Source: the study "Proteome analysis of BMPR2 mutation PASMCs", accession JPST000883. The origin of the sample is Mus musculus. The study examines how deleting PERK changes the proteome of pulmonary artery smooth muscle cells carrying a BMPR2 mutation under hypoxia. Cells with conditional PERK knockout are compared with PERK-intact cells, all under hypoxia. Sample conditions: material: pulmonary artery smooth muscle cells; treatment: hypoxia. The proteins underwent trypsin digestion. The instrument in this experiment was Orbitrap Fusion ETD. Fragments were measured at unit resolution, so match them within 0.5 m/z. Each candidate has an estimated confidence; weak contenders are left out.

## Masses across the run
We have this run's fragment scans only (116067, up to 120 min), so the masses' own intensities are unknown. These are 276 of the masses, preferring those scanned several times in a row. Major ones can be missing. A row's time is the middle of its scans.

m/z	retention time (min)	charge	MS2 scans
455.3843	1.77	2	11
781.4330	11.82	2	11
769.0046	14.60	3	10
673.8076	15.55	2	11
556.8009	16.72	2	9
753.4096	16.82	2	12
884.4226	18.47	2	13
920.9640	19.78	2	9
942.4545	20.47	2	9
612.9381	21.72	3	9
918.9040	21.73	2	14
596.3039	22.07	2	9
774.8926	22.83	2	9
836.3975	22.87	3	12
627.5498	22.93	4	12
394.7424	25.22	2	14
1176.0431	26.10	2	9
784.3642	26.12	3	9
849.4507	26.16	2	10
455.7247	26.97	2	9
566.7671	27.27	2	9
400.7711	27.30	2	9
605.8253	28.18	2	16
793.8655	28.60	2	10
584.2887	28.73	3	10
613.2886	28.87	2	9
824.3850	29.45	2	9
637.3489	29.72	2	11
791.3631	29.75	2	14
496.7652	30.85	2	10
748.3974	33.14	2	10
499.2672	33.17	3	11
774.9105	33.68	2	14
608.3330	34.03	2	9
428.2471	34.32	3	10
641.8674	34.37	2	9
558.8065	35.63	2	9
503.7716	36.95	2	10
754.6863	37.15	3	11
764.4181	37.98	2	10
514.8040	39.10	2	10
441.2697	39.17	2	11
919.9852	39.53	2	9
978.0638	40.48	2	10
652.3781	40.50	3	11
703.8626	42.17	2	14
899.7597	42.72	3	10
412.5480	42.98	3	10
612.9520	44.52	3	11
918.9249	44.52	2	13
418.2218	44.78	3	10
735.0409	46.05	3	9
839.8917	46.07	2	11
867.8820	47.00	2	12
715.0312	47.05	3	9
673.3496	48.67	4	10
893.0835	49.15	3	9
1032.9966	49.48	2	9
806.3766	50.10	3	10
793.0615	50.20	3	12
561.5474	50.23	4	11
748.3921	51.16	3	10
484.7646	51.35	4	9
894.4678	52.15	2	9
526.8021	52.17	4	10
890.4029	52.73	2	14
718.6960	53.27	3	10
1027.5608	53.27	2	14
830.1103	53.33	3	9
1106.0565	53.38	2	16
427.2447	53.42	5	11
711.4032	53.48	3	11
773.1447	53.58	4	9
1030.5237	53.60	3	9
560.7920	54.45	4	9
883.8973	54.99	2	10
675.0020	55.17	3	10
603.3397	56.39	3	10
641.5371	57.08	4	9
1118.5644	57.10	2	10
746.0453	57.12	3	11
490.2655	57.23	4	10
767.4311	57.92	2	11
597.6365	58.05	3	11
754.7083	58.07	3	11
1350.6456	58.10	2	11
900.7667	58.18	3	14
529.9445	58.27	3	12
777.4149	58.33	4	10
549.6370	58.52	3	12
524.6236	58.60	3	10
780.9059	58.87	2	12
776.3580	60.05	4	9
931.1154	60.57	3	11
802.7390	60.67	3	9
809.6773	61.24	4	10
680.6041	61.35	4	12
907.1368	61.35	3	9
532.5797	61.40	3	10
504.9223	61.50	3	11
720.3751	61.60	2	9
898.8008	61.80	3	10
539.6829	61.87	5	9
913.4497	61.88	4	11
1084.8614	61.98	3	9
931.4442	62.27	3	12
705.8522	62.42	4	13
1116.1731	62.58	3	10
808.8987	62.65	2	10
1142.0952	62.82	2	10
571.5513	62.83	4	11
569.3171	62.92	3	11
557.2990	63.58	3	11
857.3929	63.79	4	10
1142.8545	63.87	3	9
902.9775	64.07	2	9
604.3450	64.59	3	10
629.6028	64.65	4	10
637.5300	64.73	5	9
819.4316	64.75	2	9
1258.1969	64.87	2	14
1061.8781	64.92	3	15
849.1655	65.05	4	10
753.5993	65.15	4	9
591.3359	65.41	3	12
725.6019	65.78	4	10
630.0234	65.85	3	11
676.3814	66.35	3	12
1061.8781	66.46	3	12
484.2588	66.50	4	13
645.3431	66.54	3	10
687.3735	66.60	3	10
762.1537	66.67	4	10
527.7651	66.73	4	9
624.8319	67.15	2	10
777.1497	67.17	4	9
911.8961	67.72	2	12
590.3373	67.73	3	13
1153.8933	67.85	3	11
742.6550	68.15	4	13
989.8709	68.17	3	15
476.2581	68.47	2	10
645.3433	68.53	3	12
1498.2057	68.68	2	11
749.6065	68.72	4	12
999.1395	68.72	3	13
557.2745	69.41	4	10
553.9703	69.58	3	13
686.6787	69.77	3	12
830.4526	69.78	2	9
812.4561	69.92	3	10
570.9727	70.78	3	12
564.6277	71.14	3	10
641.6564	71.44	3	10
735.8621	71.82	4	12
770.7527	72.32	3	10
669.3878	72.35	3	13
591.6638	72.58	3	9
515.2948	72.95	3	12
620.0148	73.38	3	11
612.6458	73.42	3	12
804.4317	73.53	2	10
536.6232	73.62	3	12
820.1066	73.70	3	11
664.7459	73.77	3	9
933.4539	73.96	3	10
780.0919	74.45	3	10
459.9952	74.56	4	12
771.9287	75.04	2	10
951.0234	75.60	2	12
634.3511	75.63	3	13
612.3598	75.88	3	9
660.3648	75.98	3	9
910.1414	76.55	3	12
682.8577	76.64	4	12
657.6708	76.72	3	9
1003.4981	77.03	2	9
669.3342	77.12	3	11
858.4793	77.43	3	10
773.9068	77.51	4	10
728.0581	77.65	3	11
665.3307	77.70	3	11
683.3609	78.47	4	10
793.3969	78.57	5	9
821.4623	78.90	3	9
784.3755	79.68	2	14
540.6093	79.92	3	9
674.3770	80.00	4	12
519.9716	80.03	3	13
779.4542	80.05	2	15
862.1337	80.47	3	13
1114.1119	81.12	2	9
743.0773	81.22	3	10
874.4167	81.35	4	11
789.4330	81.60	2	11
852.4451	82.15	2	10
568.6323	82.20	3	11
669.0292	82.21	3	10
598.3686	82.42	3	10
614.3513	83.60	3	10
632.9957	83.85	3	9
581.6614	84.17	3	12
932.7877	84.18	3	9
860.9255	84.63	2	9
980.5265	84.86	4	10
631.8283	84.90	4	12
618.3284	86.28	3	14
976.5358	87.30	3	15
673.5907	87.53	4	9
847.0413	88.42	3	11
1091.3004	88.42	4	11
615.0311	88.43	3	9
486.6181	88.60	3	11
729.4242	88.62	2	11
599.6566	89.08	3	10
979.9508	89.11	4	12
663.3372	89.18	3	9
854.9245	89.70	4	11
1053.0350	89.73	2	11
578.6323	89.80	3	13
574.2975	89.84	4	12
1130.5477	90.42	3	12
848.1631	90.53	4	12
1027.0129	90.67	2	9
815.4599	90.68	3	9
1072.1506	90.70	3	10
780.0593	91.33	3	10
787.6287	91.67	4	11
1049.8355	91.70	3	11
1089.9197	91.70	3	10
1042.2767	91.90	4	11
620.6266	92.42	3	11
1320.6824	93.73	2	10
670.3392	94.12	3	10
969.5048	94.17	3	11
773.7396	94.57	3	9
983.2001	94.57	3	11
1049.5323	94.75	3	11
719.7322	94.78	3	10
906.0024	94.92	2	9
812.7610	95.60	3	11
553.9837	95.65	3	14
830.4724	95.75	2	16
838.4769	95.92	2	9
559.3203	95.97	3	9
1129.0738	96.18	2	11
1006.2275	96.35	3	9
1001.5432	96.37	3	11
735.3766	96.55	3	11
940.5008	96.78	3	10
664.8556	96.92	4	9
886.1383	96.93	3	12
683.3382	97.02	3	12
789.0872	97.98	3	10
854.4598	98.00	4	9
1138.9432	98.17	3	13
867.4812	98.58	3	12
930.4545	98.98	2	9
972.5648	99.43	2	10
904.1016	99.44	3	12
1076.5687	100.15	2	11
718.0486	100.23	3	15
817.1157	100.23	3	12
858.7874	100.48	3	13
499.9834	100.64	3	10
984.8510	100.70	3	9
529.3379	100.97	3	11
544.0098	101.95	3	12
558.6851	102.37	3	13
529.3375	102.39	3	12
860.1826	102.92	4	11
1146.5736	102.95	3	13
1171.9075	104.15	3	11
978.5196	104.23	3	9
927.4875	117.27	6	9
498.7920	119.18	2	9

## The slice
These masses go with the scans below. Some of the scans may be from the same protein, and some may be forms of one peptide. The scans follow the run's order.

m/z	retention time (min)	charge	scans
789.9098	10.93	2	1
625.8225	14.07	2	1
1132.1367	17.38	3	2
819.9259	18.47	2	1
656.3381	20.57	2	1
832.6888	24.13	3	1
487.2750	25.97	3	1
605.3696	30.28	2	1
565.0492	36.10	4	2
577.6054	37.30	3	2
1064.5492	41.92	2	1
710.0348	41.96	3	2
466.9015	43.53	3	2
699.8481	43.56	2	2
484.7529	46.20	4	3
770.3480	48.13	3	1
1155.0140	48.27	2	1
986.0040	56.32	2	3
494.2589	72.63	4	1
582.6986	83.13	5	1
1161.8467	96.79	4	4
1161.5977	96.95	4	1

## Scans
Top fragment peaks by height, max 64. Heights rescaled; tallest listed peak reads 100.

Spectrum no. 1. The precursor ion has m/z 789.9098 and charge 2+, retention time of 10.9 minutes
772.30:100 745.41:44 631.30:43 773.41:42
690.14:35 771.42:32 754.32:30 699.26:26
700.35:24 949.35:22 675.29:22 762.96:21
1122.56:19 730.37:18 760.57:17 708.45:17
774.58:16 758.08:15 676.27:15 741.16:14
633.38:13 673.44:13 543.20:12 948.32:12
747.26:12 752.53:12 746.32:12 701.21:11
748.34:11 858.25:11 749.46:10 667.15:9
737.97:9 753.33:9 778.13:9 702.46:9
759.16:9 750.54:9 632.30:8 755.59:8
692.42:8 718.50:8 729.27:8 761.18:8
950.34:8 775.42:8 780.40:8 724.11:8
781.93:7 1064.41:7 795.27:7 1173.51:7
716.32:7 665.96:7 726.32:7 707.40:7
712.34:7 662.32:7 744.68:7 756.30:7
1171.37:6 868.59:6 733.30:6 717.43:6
Assigned peaks: 1122.56 [y10], 690.14 [y12++ +KK], 745.41 [y13-H2O++]
Matches:
#1 AEKKGDEYVINGQK (90%)
Protein: Medium-chain specific acyl-CoA dehydrogenase, mitochondrial (Acadm, P45952)

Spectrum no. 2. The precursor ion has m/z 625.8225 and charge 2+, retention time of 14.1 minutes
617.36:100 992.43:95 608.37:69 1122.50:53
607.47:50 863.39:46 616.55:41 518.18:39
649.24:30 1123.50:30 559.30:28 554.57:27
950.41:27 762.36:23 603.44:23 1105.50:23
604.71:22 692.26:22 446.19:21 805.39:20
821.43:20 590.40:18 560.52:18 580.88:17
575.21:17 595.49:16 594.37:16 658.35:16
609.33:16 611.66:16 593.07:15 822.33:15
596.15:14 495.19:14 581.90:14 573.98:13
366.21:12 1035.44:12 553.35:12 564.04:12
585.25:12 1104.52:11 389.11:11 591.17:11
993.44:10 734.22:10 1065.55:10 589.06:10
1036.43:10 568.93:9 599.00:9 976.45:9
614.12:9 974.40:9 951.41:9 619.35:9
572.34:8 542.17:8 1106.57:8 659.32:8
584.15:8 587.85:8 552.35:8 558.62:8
Assigned peaks: 446.19 [y4], 559.30 [y5 +I], 658.35 [y6 +V], 821.43 [y7 +Y], 950.41 [y8 +E], 1065.55 [y9 +D], 1122.50 [y10 +G], 692.26 [b6], 805.39 [b7 +I], 976.45 [b9 +NG], 1104.52 [b10 +Q], 1105.50 [y10-NH3], 575.21 [b5-H2O], 616.55 [precursor-H2O++], 659.32 [y6 M+1], 951.41 [y8 M+1], 1106.57 [y10-NH3 M+1], 1123.50 [y10 M+1]
Matches:
#1 KGDEYVINGQK (99%)
Protein: Medium-chain specific acyl-CoA dehydrogenase, mitochondrial (Acadm, P45952)

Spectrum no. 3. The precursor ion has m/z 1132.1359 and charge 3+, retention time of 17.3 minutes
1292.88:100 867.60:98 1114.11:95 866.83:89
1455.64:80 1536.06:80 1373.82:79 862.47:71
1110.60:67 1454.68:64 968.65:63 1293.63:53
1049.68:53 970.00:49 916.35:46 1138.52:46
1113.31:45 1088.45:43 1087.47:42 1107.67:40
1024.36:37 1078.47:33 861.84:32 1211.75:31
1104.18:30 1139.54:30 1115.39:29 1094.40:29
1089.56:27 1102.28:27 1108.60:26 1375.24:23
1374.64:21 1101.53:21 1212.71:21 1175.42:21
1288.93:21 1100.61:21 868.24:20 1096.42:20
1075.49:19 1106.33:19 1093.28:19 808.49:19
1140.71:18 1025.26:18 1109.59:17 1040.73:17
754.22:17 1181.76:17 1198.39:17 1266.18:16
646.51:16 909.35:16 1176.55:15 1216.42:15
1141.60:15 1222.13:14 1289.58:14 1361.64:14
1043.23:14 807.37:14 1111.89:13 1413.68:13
Assigned peaks: none made
Matches: unassigned

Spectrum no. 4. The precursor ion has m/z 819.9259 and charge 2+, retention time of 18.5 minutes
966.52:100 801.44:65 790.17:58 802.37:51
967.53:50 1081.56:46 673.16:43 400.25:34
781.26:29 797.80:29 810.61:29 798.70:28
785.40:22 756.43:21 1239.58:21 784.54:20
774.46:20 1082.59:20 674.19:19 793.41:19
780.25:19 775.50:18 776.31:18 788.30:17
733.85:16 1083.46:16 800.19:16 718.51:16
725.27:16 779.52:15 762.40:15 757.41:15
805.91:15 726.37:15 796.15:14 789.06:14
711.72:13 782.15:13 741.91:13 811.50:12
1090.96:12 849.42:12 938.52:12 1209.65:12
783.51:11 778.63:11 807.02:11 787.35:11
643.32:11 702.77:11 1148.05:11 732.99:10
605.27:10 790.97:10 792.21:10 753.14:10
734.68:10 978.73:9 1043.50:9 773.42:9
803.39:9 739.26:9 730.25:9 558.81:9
Assigned peaks: 400.25 [y3 +KPR], 643.32 [y5 +QD], 756.43 [y6 +L], 966.52 [y8 +PL], 1081.56 [y9 +D], 1209.65 [y10 +K], 733.85 [y12++ +QE], 673.16 [b6], 1239.58 [b11], 674.19 [b6 M+1], 967.53 [y8 M+1], 1082.59 [y9 M+1]
Matches:
#1 GDQEKDPLLQDKPR (99%)
Protein: Transmembrane glycoprotein NMB (Gpnmb, Q99P91)

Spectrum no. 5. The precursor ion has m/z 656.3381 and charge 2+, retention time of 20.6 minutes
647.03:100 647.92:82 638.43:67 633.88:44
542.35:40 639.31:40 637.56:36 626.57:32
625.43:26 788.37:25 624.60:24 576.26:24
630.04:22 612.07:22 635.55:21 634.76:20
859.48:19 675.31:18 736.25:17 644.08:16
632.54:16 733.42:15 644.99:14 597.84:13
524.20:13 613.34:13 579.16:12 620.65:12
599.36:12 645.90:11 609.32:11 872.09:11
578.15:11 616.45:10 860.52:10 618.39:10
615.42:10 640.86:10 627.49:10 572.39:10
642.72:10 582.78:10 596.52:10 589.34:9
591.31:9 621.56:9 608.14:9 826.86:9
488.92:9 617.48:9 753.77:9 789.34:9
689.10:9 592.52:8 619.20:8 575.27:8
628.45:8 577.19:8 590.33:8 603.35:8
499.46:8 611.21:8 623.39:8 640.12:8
Assigned peaks: 576.26 [y5], 675.31 [y6 +V], 788.37 [y7 +L], 859.48 [y8 +A], 542.35 [y10++ +SH], 524.20 [b5], 647.03 [precursor-H2O++], 577.19 [y5 M+1], 789.34 [y7 M+1], 860.52 [y8 M+1]
Matches:
#1 LDSHALVSEGQR (99%)
Protein: EGF domain-specific O-linked N-acetylglucosamine transferase (Eogt, Q8BYW9)

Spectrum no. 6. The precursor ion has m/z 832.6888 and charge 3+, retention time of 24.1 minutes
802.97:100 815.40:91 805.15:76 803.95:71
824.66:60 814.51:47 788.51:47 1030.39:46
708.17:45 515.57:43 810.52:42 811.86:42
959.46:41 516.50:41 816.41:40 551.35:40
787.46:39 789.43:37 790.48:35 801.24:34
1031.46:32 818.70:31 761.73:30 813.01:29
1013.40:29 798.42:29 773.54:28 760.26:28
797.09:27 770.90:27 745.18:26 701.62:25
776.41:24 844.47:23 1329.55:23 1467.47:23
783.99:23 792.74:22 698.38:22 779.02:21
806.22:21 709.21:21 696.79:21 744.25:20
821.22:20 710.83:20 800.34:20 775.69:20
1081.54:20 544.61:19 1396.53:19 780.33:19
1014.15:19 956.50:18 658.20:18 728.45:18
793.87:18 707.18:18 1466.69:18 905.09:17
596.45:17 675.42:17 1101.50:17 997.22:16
Assigned peaks: 1030.39 [y8], 1101.50 [y9 +A], 551.35 [y9++], 744.25 [y12++ +QQE], 787.46 [y13++ +S], 760.26 [b7], 698.38 [b12++], 1466.69 [b13 +A], 801.24 [y6-H2O], 1013.40 [y8-NH3], 773.54 [b14-H2O++], 1031.46 [y8 M+1]
Matches:
#1 TAYSYSSYSQQEAPNQNQNC(+57.02)R (90%)
Protein: Cell cycle progression protein 1 (Ccpg1, Q640L3)

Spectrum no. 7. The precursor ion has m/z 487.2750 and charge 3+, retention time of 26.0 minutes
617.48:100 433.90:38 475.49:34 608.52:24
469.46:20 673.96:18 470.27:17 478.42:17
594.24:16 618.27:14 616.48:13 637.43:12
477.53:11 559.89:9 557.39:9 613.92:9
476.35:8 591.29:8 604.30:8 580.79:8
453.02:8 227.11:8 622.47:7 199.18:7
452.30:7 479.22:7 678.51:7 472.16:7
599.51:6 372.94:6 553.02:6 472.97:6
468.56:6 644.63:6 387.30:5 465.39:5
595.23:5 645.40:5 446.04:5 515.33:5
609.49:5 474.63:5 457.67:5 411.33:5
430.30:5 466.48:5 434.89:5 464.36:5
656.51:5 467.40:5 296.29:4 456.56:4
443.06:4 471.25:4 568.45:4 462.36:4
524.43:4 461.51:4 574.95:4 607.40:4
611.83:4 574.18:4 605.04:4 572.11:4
Assigned peaks: 387.30 [y3 +LVR], 515.33 [y4 +Q], 616.48 [y5 +T], 617.48 [y11++], 673.96 [y12++ +L], 227.11 [b2 +LL], 594.24 [b11++], 608.52 [y11-H2O++]
Matches:
#1 LLEDKGTSTQLVR (99%)
Protein: Cell cycle progression protein 1 (Ccpg1, Q640L3)

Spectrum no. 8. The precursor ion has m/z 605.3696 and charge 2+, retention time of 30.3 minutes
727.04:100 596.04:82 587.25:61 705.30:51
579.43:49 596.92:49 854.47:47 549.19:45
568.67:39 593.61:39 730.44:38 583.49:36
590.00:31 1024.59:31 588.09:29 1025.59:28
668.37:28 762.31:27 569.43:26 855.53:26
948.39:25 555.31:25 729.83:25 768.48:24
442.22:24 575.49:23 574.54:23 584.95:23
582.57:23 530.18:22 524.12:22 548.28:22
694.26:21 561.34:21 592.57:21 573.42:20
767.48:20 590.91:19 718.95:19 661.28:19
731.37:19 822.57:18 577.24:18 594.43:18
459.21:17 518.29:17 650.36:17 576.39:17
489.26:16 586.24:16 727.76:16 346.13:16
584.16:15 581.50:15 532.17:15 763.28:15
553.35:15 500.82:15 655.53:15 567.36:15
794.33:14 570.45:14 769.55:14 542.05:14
Assigned peaks: 442.22 [y4], 555.31 [y5 +L], 668.37 [y6 +L], 767.48 [y7 +V], 854.47 [y8 +S], 1024.59 [y10 +GL], 768.48 [b8], 650.36 [y6-H2O], 596.04 [precursor-H2O++], 769.55 [b8 M+1]
Matches:
#1 GKGLSVLLSHAK (99%)
Protein: Transmembrane glycoprotein NMB (Gpnmb, Q99P91)

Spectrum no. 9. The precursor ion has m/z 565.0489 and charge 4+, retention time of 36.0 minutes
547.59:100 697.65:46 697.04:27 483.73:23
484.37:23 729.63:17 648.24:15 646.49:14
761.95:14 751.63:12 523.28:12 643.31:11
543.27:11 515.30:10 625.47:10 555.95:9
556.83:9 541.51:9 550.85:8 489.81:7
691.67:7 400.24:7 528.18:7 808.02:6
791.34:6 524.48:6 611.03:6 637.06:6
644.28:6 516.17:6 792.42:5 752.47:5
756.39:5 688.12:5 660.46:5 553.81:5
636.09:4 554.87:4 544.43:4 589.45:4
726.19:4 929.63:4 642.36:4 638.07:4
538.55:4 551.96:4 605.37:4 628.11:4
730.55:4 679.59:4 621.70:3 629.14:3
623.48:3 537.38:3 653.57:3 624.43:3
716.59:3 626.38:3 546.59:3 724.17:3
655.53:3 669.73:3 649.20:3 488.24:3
Against scan 4, the neutral mass is about 618.33 Da heavier. Shared peaks include that scan's y3, y5 and y6.
Assigned peaks: 400.24 [y3 +KPR], 515.30 [y4 +D], 643.31 [y5 +Q], 756.39 [y6 +L], 541.51 [y9++ +DPL], 697.04 [y17+++], 729.63 [y18+++ +P], 646.49 [b11++], 751.63 [b13++ +PL], 483.73 [y8++ or y12-H2O+++], 648.24 [y16+++ or a6], 644.28 [y5 M+1]
Matches:
#1 APFFRGDQEKDPLLQDKPR (99%)
Protein: Transmembrane glycoprotein NMB (Gpnmb, Q99P91)

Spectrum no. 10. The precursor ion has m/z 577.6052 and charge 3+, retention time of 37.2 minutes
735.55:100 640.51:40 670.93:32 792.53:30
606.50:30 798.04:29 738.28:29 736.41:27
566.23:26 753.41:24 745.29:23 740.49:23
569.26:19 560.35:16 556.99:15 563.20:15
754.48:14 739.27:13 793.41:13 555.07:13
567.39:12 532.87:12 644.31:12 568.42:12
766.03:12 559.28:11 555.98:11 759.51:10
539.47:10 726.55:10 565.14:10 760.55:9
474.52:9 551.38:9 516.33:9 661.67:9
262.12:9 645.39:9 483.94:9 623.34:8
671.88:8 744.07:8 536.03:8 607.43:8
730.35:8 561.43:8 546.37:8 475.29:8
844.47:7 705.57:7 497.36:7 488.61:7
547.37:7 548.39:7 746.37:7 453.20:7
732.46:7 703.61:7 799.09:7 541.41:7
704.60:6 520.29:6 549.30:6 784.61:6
Assigned peaks: 623.34 [y5], 738.28 [y6 +D], 532.87 [y9++ +RAV], 606.50 [y10++ +F], 670.93 [y11++ +E], 735.55 [y12++ +E], 792.53 [y13++ +N], 262.12 [b2 +FN], 520.29 [b4 +EE], 497.36 [b8++], 555.07 [b9++ +D], 739.27 [y6 M+1]
Matches:
#1 FNEEFRAVDSEYPK (99%)
Protein: Matrix metalloproteinase-14 (Mmp14, P53690)

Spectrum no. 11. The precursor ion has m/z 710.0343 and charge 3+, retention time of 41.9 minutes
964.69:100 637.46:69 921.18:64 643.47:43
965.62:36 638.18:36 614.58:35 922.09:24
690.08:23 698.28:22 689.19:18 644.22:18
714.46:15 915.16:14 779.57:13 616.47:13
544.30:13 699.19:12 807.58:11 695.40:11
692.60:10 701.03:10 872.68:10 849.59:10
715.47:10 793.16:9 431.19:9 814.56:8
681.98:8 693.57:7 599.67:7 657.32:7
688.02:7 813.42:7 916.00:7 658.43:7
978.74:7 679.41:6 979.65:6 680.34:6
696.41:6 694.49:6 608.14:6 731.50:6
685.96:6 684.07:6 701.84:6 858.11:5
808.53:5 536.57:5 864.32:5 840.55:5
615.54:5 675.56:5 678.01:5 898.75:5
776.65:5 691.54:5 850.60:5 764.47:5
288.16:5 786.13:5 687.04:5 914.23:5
Assigned peaks: 431.19 [y3 +QQR], 544.30 [y4 +L], 657.32 [y5 +L], 714.46 [y6 +G], 813.42 [y7 +V], 779.57 [y13++], 872.68 [y15++ +SV], 921.18 [y16++ +P], 614.58 [y16+++], 964.69 [y17++ +S], 643.47 [y17+++], 288.16 [b3 +AES], 793.16 [b15++], 849.59 [b16++ +L]
Matches:
#1 AESPSVQTEEKEVGLLQQR (99%)
Protein: Cell cycle progression protein 1 (Ccpg1, Q640L3)

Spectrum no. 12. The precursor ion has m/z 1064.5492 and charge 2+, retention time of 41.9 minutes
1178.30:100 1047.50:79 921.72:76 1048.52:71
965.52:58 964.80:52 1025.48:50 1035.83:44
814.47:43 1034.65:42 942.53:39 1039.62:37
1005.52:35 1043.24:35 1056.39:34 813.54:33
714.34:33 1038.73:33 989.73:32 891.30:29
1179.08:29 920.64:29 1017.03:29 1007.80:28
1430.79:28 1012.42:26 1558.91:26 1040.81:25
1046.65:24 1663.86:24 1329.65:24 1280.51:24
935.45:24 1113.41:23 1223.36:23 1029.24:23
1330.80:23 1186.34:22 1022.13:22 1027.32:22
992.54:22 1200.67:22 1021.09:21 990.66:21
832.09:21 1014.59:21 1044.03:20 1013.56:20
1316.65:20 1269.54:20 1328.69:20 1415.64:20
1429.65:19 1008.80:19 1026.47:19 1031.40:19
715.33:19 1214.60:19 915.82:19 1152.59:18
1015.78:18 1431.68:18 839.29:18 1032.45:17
Same neutral mass as scan 11, in a different charge state and at about the same time. The peaks in common include that scan's y6, y7 and y17++.
Assigned peaks: 714.34 [y6], 813.54 [y7 +V], 942.53 [y8 +E], 1328.69 [y11 +EEK], 1429.65 [y12 +T], 964.80 [y17++], 1029.24 [y18++ +E], 1056.39 [precursor-NH3++], 715.33 [y6 M+1]
Matches:
#1 AESPSVQTEEKEVGLLQQR (90%)
Protein: Cell cycle progression protein 1 (Ccpg1, Q640L3)

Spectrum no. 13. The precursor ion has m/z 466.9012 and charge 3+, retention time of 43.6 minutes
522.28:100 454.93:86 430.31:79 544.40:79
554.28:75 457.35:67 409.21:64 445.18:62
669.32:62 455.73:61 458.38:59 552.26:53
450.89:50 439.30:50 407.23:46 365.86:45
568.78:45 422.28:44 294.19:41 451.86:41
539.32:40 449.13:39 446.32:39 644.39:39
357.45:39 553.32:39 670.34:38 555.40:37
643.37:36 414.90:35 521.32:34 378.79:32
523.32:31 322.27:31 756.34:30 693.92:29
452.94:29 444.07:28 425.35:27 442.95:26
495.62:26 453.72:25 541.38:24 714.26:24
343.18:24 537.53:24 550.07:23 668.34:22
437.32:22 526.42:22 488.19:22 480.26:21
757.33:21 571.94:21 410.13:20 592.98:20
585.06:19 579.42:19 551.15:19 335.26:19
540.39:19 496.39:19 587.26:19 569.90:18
Assigned peaks: 294.19 [y2 +FK], 409.21 [y3 +D], 522.28 [y4 +L], 669.32 [y5 +F], 335.26 [y5++], 756.34 [y6 +S], 378.79 [y6++], 571.94 [y9++ +EQE], 643.37 [b5], 322.27 [b5++], 365.86 [b6++ +S], 439.30 [b7++ +F], 410.13 [y3 M+1], 523.32 [y4 M+1]
Matches:
#1 KQEQESFLDFK (99%)
Protein: Cell cycle progression protein 1 (Ccpg1, Q640L3)

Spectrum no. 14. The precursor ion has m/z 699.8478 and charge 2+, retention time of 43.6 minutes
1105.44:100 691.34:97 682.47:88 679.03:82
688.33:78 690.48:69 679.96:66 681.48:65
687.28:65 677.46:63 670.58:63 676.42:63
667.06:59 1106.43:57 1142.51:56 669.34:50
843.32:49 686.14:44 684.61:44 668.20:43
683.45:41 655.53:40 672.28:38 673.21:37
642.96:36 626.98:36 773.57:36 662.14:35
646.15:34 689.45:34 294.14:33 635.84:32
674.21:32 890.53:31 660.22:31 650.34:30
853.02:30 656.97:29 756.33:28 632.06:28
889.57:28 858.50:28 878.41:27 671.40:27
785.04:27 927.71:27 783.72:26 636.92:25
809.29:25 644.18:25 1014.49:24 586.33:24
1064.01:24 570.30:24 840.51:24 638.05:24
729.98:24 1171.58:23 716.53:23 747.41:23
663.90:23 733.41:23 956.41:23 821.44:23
Same neutral mass as scan 13, at another charge and at about the same time. Recurring here: that scan's y2, y5 and y6.
Assigned peaks: 294.14 [y2 +FK], 669.34 [y5 +FLD], 756.33 [y6 +S], 1142.51 [y9 +EQE], 635.84 [y10++ +Q], 1105.44 [b9], 1106.43 [b9 M+1]
Matches:
#1 KQEQESFLDFK (95%)
Protein: Cell cycle progression protein 1 (Ccpg1, Q640L3)

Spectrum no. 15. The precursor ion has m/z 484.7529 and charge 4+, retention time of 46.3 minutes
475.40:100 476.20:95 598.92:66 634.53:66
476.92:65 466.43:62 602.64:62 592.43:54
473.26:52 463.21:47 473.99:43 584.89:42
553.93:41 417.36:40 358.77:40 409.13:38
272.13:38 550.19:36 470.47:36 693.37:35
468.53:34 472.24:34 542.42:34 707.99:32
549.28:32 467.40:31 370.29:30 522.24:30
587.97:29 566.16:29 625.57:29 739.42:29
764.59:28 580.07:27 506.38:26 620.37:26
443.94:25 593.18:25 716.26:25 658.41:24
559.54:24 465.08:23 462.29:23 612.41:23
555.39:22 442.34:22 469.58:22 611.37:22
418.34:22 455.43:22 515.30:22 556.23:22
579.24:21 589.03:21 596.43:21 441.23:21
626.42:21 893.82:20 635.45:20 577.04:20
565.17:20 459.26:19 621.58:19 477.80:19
Assigned peaks: 272.13 [y2 +PR], 409.13 [y3 +H], 522.24 [y4 +L], 442.34 [y7++ +DFV], 506.38 [y8++ +K], 580.07 [y9++ +F], 559.54 [y13+++], 602.64 [y14+++ +E], 417.36 [b3 +MER], 463.21 [b7++], 584.89 [b9++ +KD], 658.41 [b10++ +F], 707.99 [b11++ +V], 764.59 [b12++ +L]
Matches:
#1 MERPYTFKDFVLHPR (99%)
Protein: E3 ubiquitin-protein ligase NEDD4 (Nedd4, P46935)

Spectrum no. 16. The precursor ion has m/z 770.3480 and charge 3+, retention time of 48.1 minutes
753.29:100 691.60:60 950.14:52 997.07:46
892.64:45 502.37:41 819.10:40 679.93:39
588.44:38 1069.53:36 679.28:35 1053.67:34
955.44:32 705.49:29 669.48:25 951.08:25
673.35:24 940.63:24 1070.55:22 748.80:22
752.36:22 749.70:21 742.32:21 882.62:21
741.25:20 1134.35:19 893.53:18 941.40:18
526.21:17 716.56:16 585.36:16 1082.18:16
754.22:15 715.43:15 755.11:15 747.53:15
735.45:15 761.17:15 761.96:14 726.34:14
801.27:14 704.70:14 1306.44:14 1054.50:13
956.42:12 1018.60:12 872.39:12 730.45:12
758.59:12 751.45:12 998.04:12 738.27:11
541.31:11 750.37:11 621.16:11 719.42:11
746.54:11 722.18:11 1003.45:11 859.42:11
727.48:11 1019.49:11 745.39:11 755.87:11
Assigned peaks: 1003.45 [y9], 502.37 [y9++], 588.44 [y11++ +GD], 719.42 [y13++ +FD], 819.10 [y16++ +GAA], 892.64 [y17++ +F], 950.14 [y18++ +D], 1018.60 [y19++ +H], 679.28 [y19+++], 526.21 [b5], 801.27 [b8 +FGA], 872.39 [b9 +A], 1134.35 [b11 +FD], 1306.44 [b13 +GD], 940.63 [b18++], 997.07 [b19++ +I], 1053.67 [b20++ +L], 1082.18 [b21++ +G]
Matches:
#1 SGEHDFGAAFDGDGDRNMILGK (99%)
Protein: Phosphoglucomutase-1 (Pgm1, Q9D0F9)

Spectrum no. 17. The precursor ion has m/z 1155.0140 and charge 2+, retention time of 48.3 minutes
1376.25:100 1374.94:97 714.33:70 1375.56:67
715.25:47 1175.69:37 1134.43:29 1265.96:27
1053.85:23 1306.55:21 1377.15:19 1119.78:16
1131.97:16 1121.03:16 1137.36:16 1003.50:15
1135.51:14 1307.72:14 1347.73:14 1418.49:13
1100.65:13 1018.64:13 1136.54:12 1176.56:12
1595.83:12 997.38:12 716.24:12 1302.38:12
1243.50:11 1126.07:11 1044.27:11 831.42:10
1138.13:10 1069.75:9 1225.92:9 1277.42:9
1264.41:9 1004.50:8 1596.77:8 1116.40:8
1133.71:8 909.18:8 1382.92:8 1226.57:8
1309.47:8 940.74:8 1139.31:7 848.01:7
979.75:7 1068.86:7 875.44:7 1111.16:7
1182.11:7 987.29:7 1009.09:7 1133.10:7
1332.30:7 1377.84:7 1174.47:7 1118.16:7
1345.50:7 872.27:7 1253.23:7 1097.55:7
Same neutral mass as scan 16, in a different charge state and at about the same time. Shared peaks include that scan's b9, b11, b13, y9 and y19++.
Assigned peaks: 831.42 [y7], 1003.50 [y9 +GD], 1175.69 [y11 +GD], 1018.64 [y19++], 872.27 [b9], 1134.43 [b11 +FD], 1306.55 [b13 +GD], 1100.65 [y10-H2O], 1116.40 [b11-H2O], 1174.47 [b12-NH3], 1345.50 [b14-H2O], 1004.50 [y9 M+1], 1135.51 [b11 M+1], 1176.56 [y11 M+1], 1307.72 [b13 M+1]
Matches:
#1 SGEHDFGAAFDGDGDRNMILGK (90%)
Protein: Phosphoglucomutase-1 (Pgm1, Q9D0F9)

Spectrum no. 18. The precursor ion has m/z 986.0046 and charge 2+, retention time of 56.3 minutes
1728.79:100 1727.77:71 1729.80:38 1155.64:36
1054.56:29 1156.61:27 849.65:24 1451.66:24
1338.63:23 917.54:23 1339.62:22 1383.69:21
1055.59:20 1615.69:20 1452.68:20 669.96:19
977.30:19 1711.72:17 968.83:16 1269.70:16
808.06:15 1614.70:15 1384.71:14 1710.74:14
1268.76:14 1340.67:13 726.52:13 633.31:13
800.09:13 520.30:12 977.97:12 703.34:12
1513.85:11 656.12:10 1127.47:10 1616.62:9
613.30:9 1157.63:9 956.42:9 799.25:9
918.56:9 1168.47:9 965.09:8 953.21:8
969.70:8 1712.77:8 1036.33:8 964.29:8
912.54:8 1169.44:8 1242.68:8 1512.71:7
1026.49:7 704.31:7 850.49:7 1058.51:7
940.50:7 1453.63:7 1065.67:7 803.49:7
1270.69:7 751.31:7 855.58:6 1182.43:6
Assigned peaks: none made
Matches: no reliable match

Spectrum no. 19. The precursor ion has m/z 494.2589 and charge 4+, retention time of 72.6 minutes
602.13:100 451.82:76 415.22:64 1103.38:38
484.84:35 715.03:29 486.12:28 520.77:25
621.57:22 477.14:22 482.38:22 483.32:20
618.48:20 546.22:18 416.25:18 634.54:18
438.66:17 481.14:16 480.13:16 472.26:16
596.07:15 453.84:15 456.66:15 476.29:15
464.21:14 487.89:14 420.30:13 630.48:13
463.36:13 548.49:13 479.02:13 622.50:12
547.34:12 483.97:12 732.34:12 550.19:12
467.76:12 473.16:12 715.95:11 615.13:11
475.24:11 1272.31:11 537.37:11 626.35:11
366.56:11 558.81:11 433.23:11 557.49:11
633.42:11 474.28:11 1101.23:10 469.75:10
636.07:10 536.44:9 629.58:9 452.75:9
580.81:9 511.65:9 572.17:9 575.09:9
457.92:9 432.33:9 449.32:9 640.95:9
Assigned peaks: 415.22 [y4], 546.22 [y5 +M], 732.34 [y6 +W], 602.13 [y16+++], 548.49 [b11++], 715.03 [b13++ +FW], 416.25 [y4 M+1]
Matches:
#1 GLPTDKIDAALFWMPNGK (99%)
Protein: Matrix metalloproteinase-14 (Mmp14, P53690)

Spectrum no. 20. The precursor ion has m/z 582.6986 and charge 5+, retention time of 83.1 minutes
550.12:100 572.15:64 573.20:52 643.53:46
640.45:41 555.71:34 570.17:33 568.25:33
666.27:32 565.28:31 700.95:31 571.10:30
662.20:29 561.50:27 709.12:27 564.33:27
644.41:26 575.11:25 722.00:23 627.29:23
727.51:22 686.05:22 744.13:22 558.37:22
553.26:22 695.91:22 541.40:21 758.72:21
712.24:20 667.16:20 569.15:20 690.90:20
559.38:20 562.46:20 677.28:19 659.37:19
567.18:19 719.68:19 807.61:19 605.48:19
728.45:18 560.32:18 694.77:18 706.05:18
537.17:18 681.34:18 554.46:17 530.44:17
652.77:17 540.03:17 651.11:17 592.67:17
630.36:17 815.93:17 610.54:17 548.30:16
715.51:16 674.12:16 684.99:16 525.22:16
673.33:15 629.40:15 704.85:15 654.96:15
Assigned peaks: 627.29 [y6], 643.53 [y13++], 568.25 [y17+++]
Matches:
#1 IVEFLQSFDEITAMTGDGVNDAPALKK (90%)
Protein: Sarcoplasmic/endoplasmic reticulum calcium ATPase 2 (Atp2a2, O55143)

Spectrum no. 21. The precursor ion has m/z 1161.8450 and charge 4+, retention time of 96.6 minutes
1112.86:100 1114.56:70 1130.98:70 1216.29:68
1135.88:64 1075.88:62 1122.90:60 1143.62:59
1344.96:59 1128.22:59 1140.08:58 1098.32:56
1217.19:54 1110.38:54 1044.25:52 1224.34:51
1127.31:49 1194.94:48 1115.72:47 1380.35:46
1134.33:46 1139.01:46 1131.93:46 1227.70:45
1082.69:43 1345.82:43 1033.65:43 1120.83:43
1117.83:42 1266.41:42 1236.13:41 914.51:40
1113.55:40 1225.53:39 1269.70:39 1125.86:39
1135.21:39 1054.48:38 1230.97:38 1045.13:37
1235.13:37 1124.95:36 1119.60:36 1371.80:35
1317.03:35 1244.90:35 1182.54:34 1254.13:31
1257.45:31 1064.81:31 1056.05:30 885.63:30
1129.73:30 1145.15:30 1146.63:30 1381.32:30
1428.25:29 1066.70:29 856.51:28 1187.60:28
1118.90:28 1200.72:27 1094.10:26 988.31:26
Assigned peaks: none made
Matches: unassigned

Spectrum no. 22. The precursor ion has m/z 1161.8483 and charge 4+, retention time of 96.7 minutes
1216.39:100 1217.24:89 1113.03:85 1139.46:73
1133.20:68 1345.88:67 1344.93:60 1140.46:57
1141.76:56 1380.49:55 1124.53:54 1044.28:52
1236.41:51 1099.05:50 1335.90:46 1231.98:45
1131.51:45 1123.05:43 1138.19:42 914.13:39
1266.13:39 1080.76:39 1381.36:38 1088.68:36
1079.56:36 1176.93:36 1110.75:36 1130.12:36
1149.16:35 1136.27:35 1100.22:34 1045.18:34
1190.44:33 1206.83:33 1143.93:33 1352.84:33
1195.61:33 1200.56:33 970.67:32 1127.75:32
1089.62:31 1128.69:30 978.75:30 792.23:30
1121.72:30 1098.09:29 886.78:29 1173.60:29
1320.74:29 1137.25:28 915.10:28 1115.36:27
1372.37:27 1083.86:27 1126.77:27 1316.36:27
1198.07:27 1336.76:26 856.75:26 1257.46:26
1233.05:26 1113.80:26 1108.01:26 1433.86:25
Assigned peaks: 856.75 [y14++], 1108.01 [y18++], 1216.39 [y20++ +DT], 1266.13 [y21++ +V], 1316.36 [y22++ +T], 1344.93 [y23++ +G], 1380.49 [y24++ +A], 1352.84 [b24++], 1098.09 [b20-H2O++]
Matches:
#1 TNIPFLQNVLNNQQFLAGTVDTQFIDENPELFQLRPAQNR selected as M+1 (80%)
Protein: Pyruvate carboxylase, mitochondrial (Pc, Q05920), if the peptide is right

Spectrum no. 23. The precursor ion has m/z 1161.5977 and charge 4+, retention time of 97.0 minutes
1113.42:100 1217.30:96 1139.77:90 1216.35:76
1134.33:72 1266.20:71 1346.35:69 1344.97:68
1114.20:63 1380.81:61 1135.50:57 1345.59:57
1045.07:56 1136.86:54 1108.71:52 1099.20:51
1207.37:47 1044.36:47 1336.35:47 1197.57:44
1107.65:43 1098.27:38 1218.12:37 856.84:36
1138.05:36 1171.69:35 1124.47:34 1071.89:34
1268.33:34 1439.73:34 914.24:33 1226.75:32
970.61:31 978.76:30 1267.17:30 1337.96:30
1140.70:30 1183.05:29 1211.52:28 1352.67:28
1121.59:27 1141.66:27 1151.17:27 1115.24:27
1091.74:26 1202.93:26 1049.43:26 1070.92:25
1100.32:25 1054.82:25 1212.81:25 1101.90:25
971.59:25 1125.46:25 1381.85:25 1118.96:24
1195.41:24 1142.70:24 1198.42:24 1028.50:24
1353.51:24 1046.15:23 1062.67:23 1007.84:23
Assigned peaks: 1216.35 [y20++], 1344.97 [y23++ +GTV], 1352.67 [b24++]
Matches:
#1 TNIPFLQNVLNNQQFLAGTVDTQFIDENPELFQLRPAQNR (60%)
Protein: Pyruvate carboxylase, mitochondrial (Pc, Q05920), if the peptide is right

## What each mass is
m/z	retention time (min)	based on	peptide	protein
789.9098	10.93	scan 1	AEKKGDEYVINGQK	Acadm
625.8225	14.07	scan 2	KGDEYVINGQK	Acadm
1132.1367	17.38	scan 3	not assigned	-
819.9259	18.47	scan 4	GDQEKDPLLQDKPR	Gpnmb
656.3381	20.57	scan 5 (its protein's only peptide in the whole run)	LDSHALVSEGQR	Eogt (rests on one peptide)
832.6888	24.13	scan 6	TAYSYSSYSQQEAPNQNQNC(+57.02)R	Ccpg1
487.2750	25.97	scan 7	LLEDKGTSTQLVR	Ccpg1
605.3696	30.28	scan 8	GKGLSVLLSHAK	Gpnmb
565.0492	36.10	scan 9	APFFRGDQEKDPLLQDKPR	Gpnmb
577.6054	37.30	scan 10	FNEEFRAVDSEYPK	Mmp14
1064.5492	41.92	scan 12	AESPSVQTEEKEVGLLQQR	Ccpg1
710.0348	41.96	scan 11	AESPSVQTEEKEVGLLQQR	Ccpg1
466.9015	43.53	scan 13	KQEQESFLDFK	Ccpg1
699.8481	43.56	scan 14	KQEQESFLDFK	Ccpg1
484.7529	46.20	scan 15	MERPYTFKDFVLHPR	Nedd4
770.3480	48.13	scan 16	SGEHDFGAAFDGDGDRNMILGK	Pgm1
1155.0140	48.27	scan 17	SGEHDFGAAFDGDGDRNMILGK	Pgm1
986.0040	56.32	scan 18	not assigned	-
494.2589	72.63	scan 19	GLPTDKIDAALFWMPNGK	Mmp14
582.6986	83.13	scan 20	IVEFLQSFDEITAMTGDGVNDAPALKK	Atp2a2
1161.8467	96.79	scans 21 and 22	TNIPFLQNVLNNQQFLAGTVDTQFIDENPELFQLRPAQNR selected as M+1 (uncertain)	Pc, if the peptide is right
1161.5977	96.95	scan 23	TNIPFLQNVLNNQQFLAGTVDTQFIDENPELFQLRPAQNR (uncertain)	Pc, if the peptide is right

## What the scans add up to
- Scans 1 and 2: 2 peptides of Medium-chain specific acyl-CoA dehydrogenase, mitochondrial (Acadm, P45952). These scans cover residues 176-189 of its 421 residues.
- Scans 4, 8 and 9: 3 peptides of Transmembrane glycoprotein NMB (Gpnmb, Q99P91). These scans cover residues 542-572 of its 574 residues.
- Scans 6, 7, 11, 12, 13 and 14: 4 peptides of Cell cycle progression protein 1 (Ccpg1, Q640L3). These scans cover residues 265-275, 336-348, 411-429 and 564-584 of its 753 residues.
- Scans 10 and 19: 2 peptides of Matrix metalloproteinase-14 (Mmp14, P53690). These scans cover residues 409-426 and 438-451 of its 582 residues.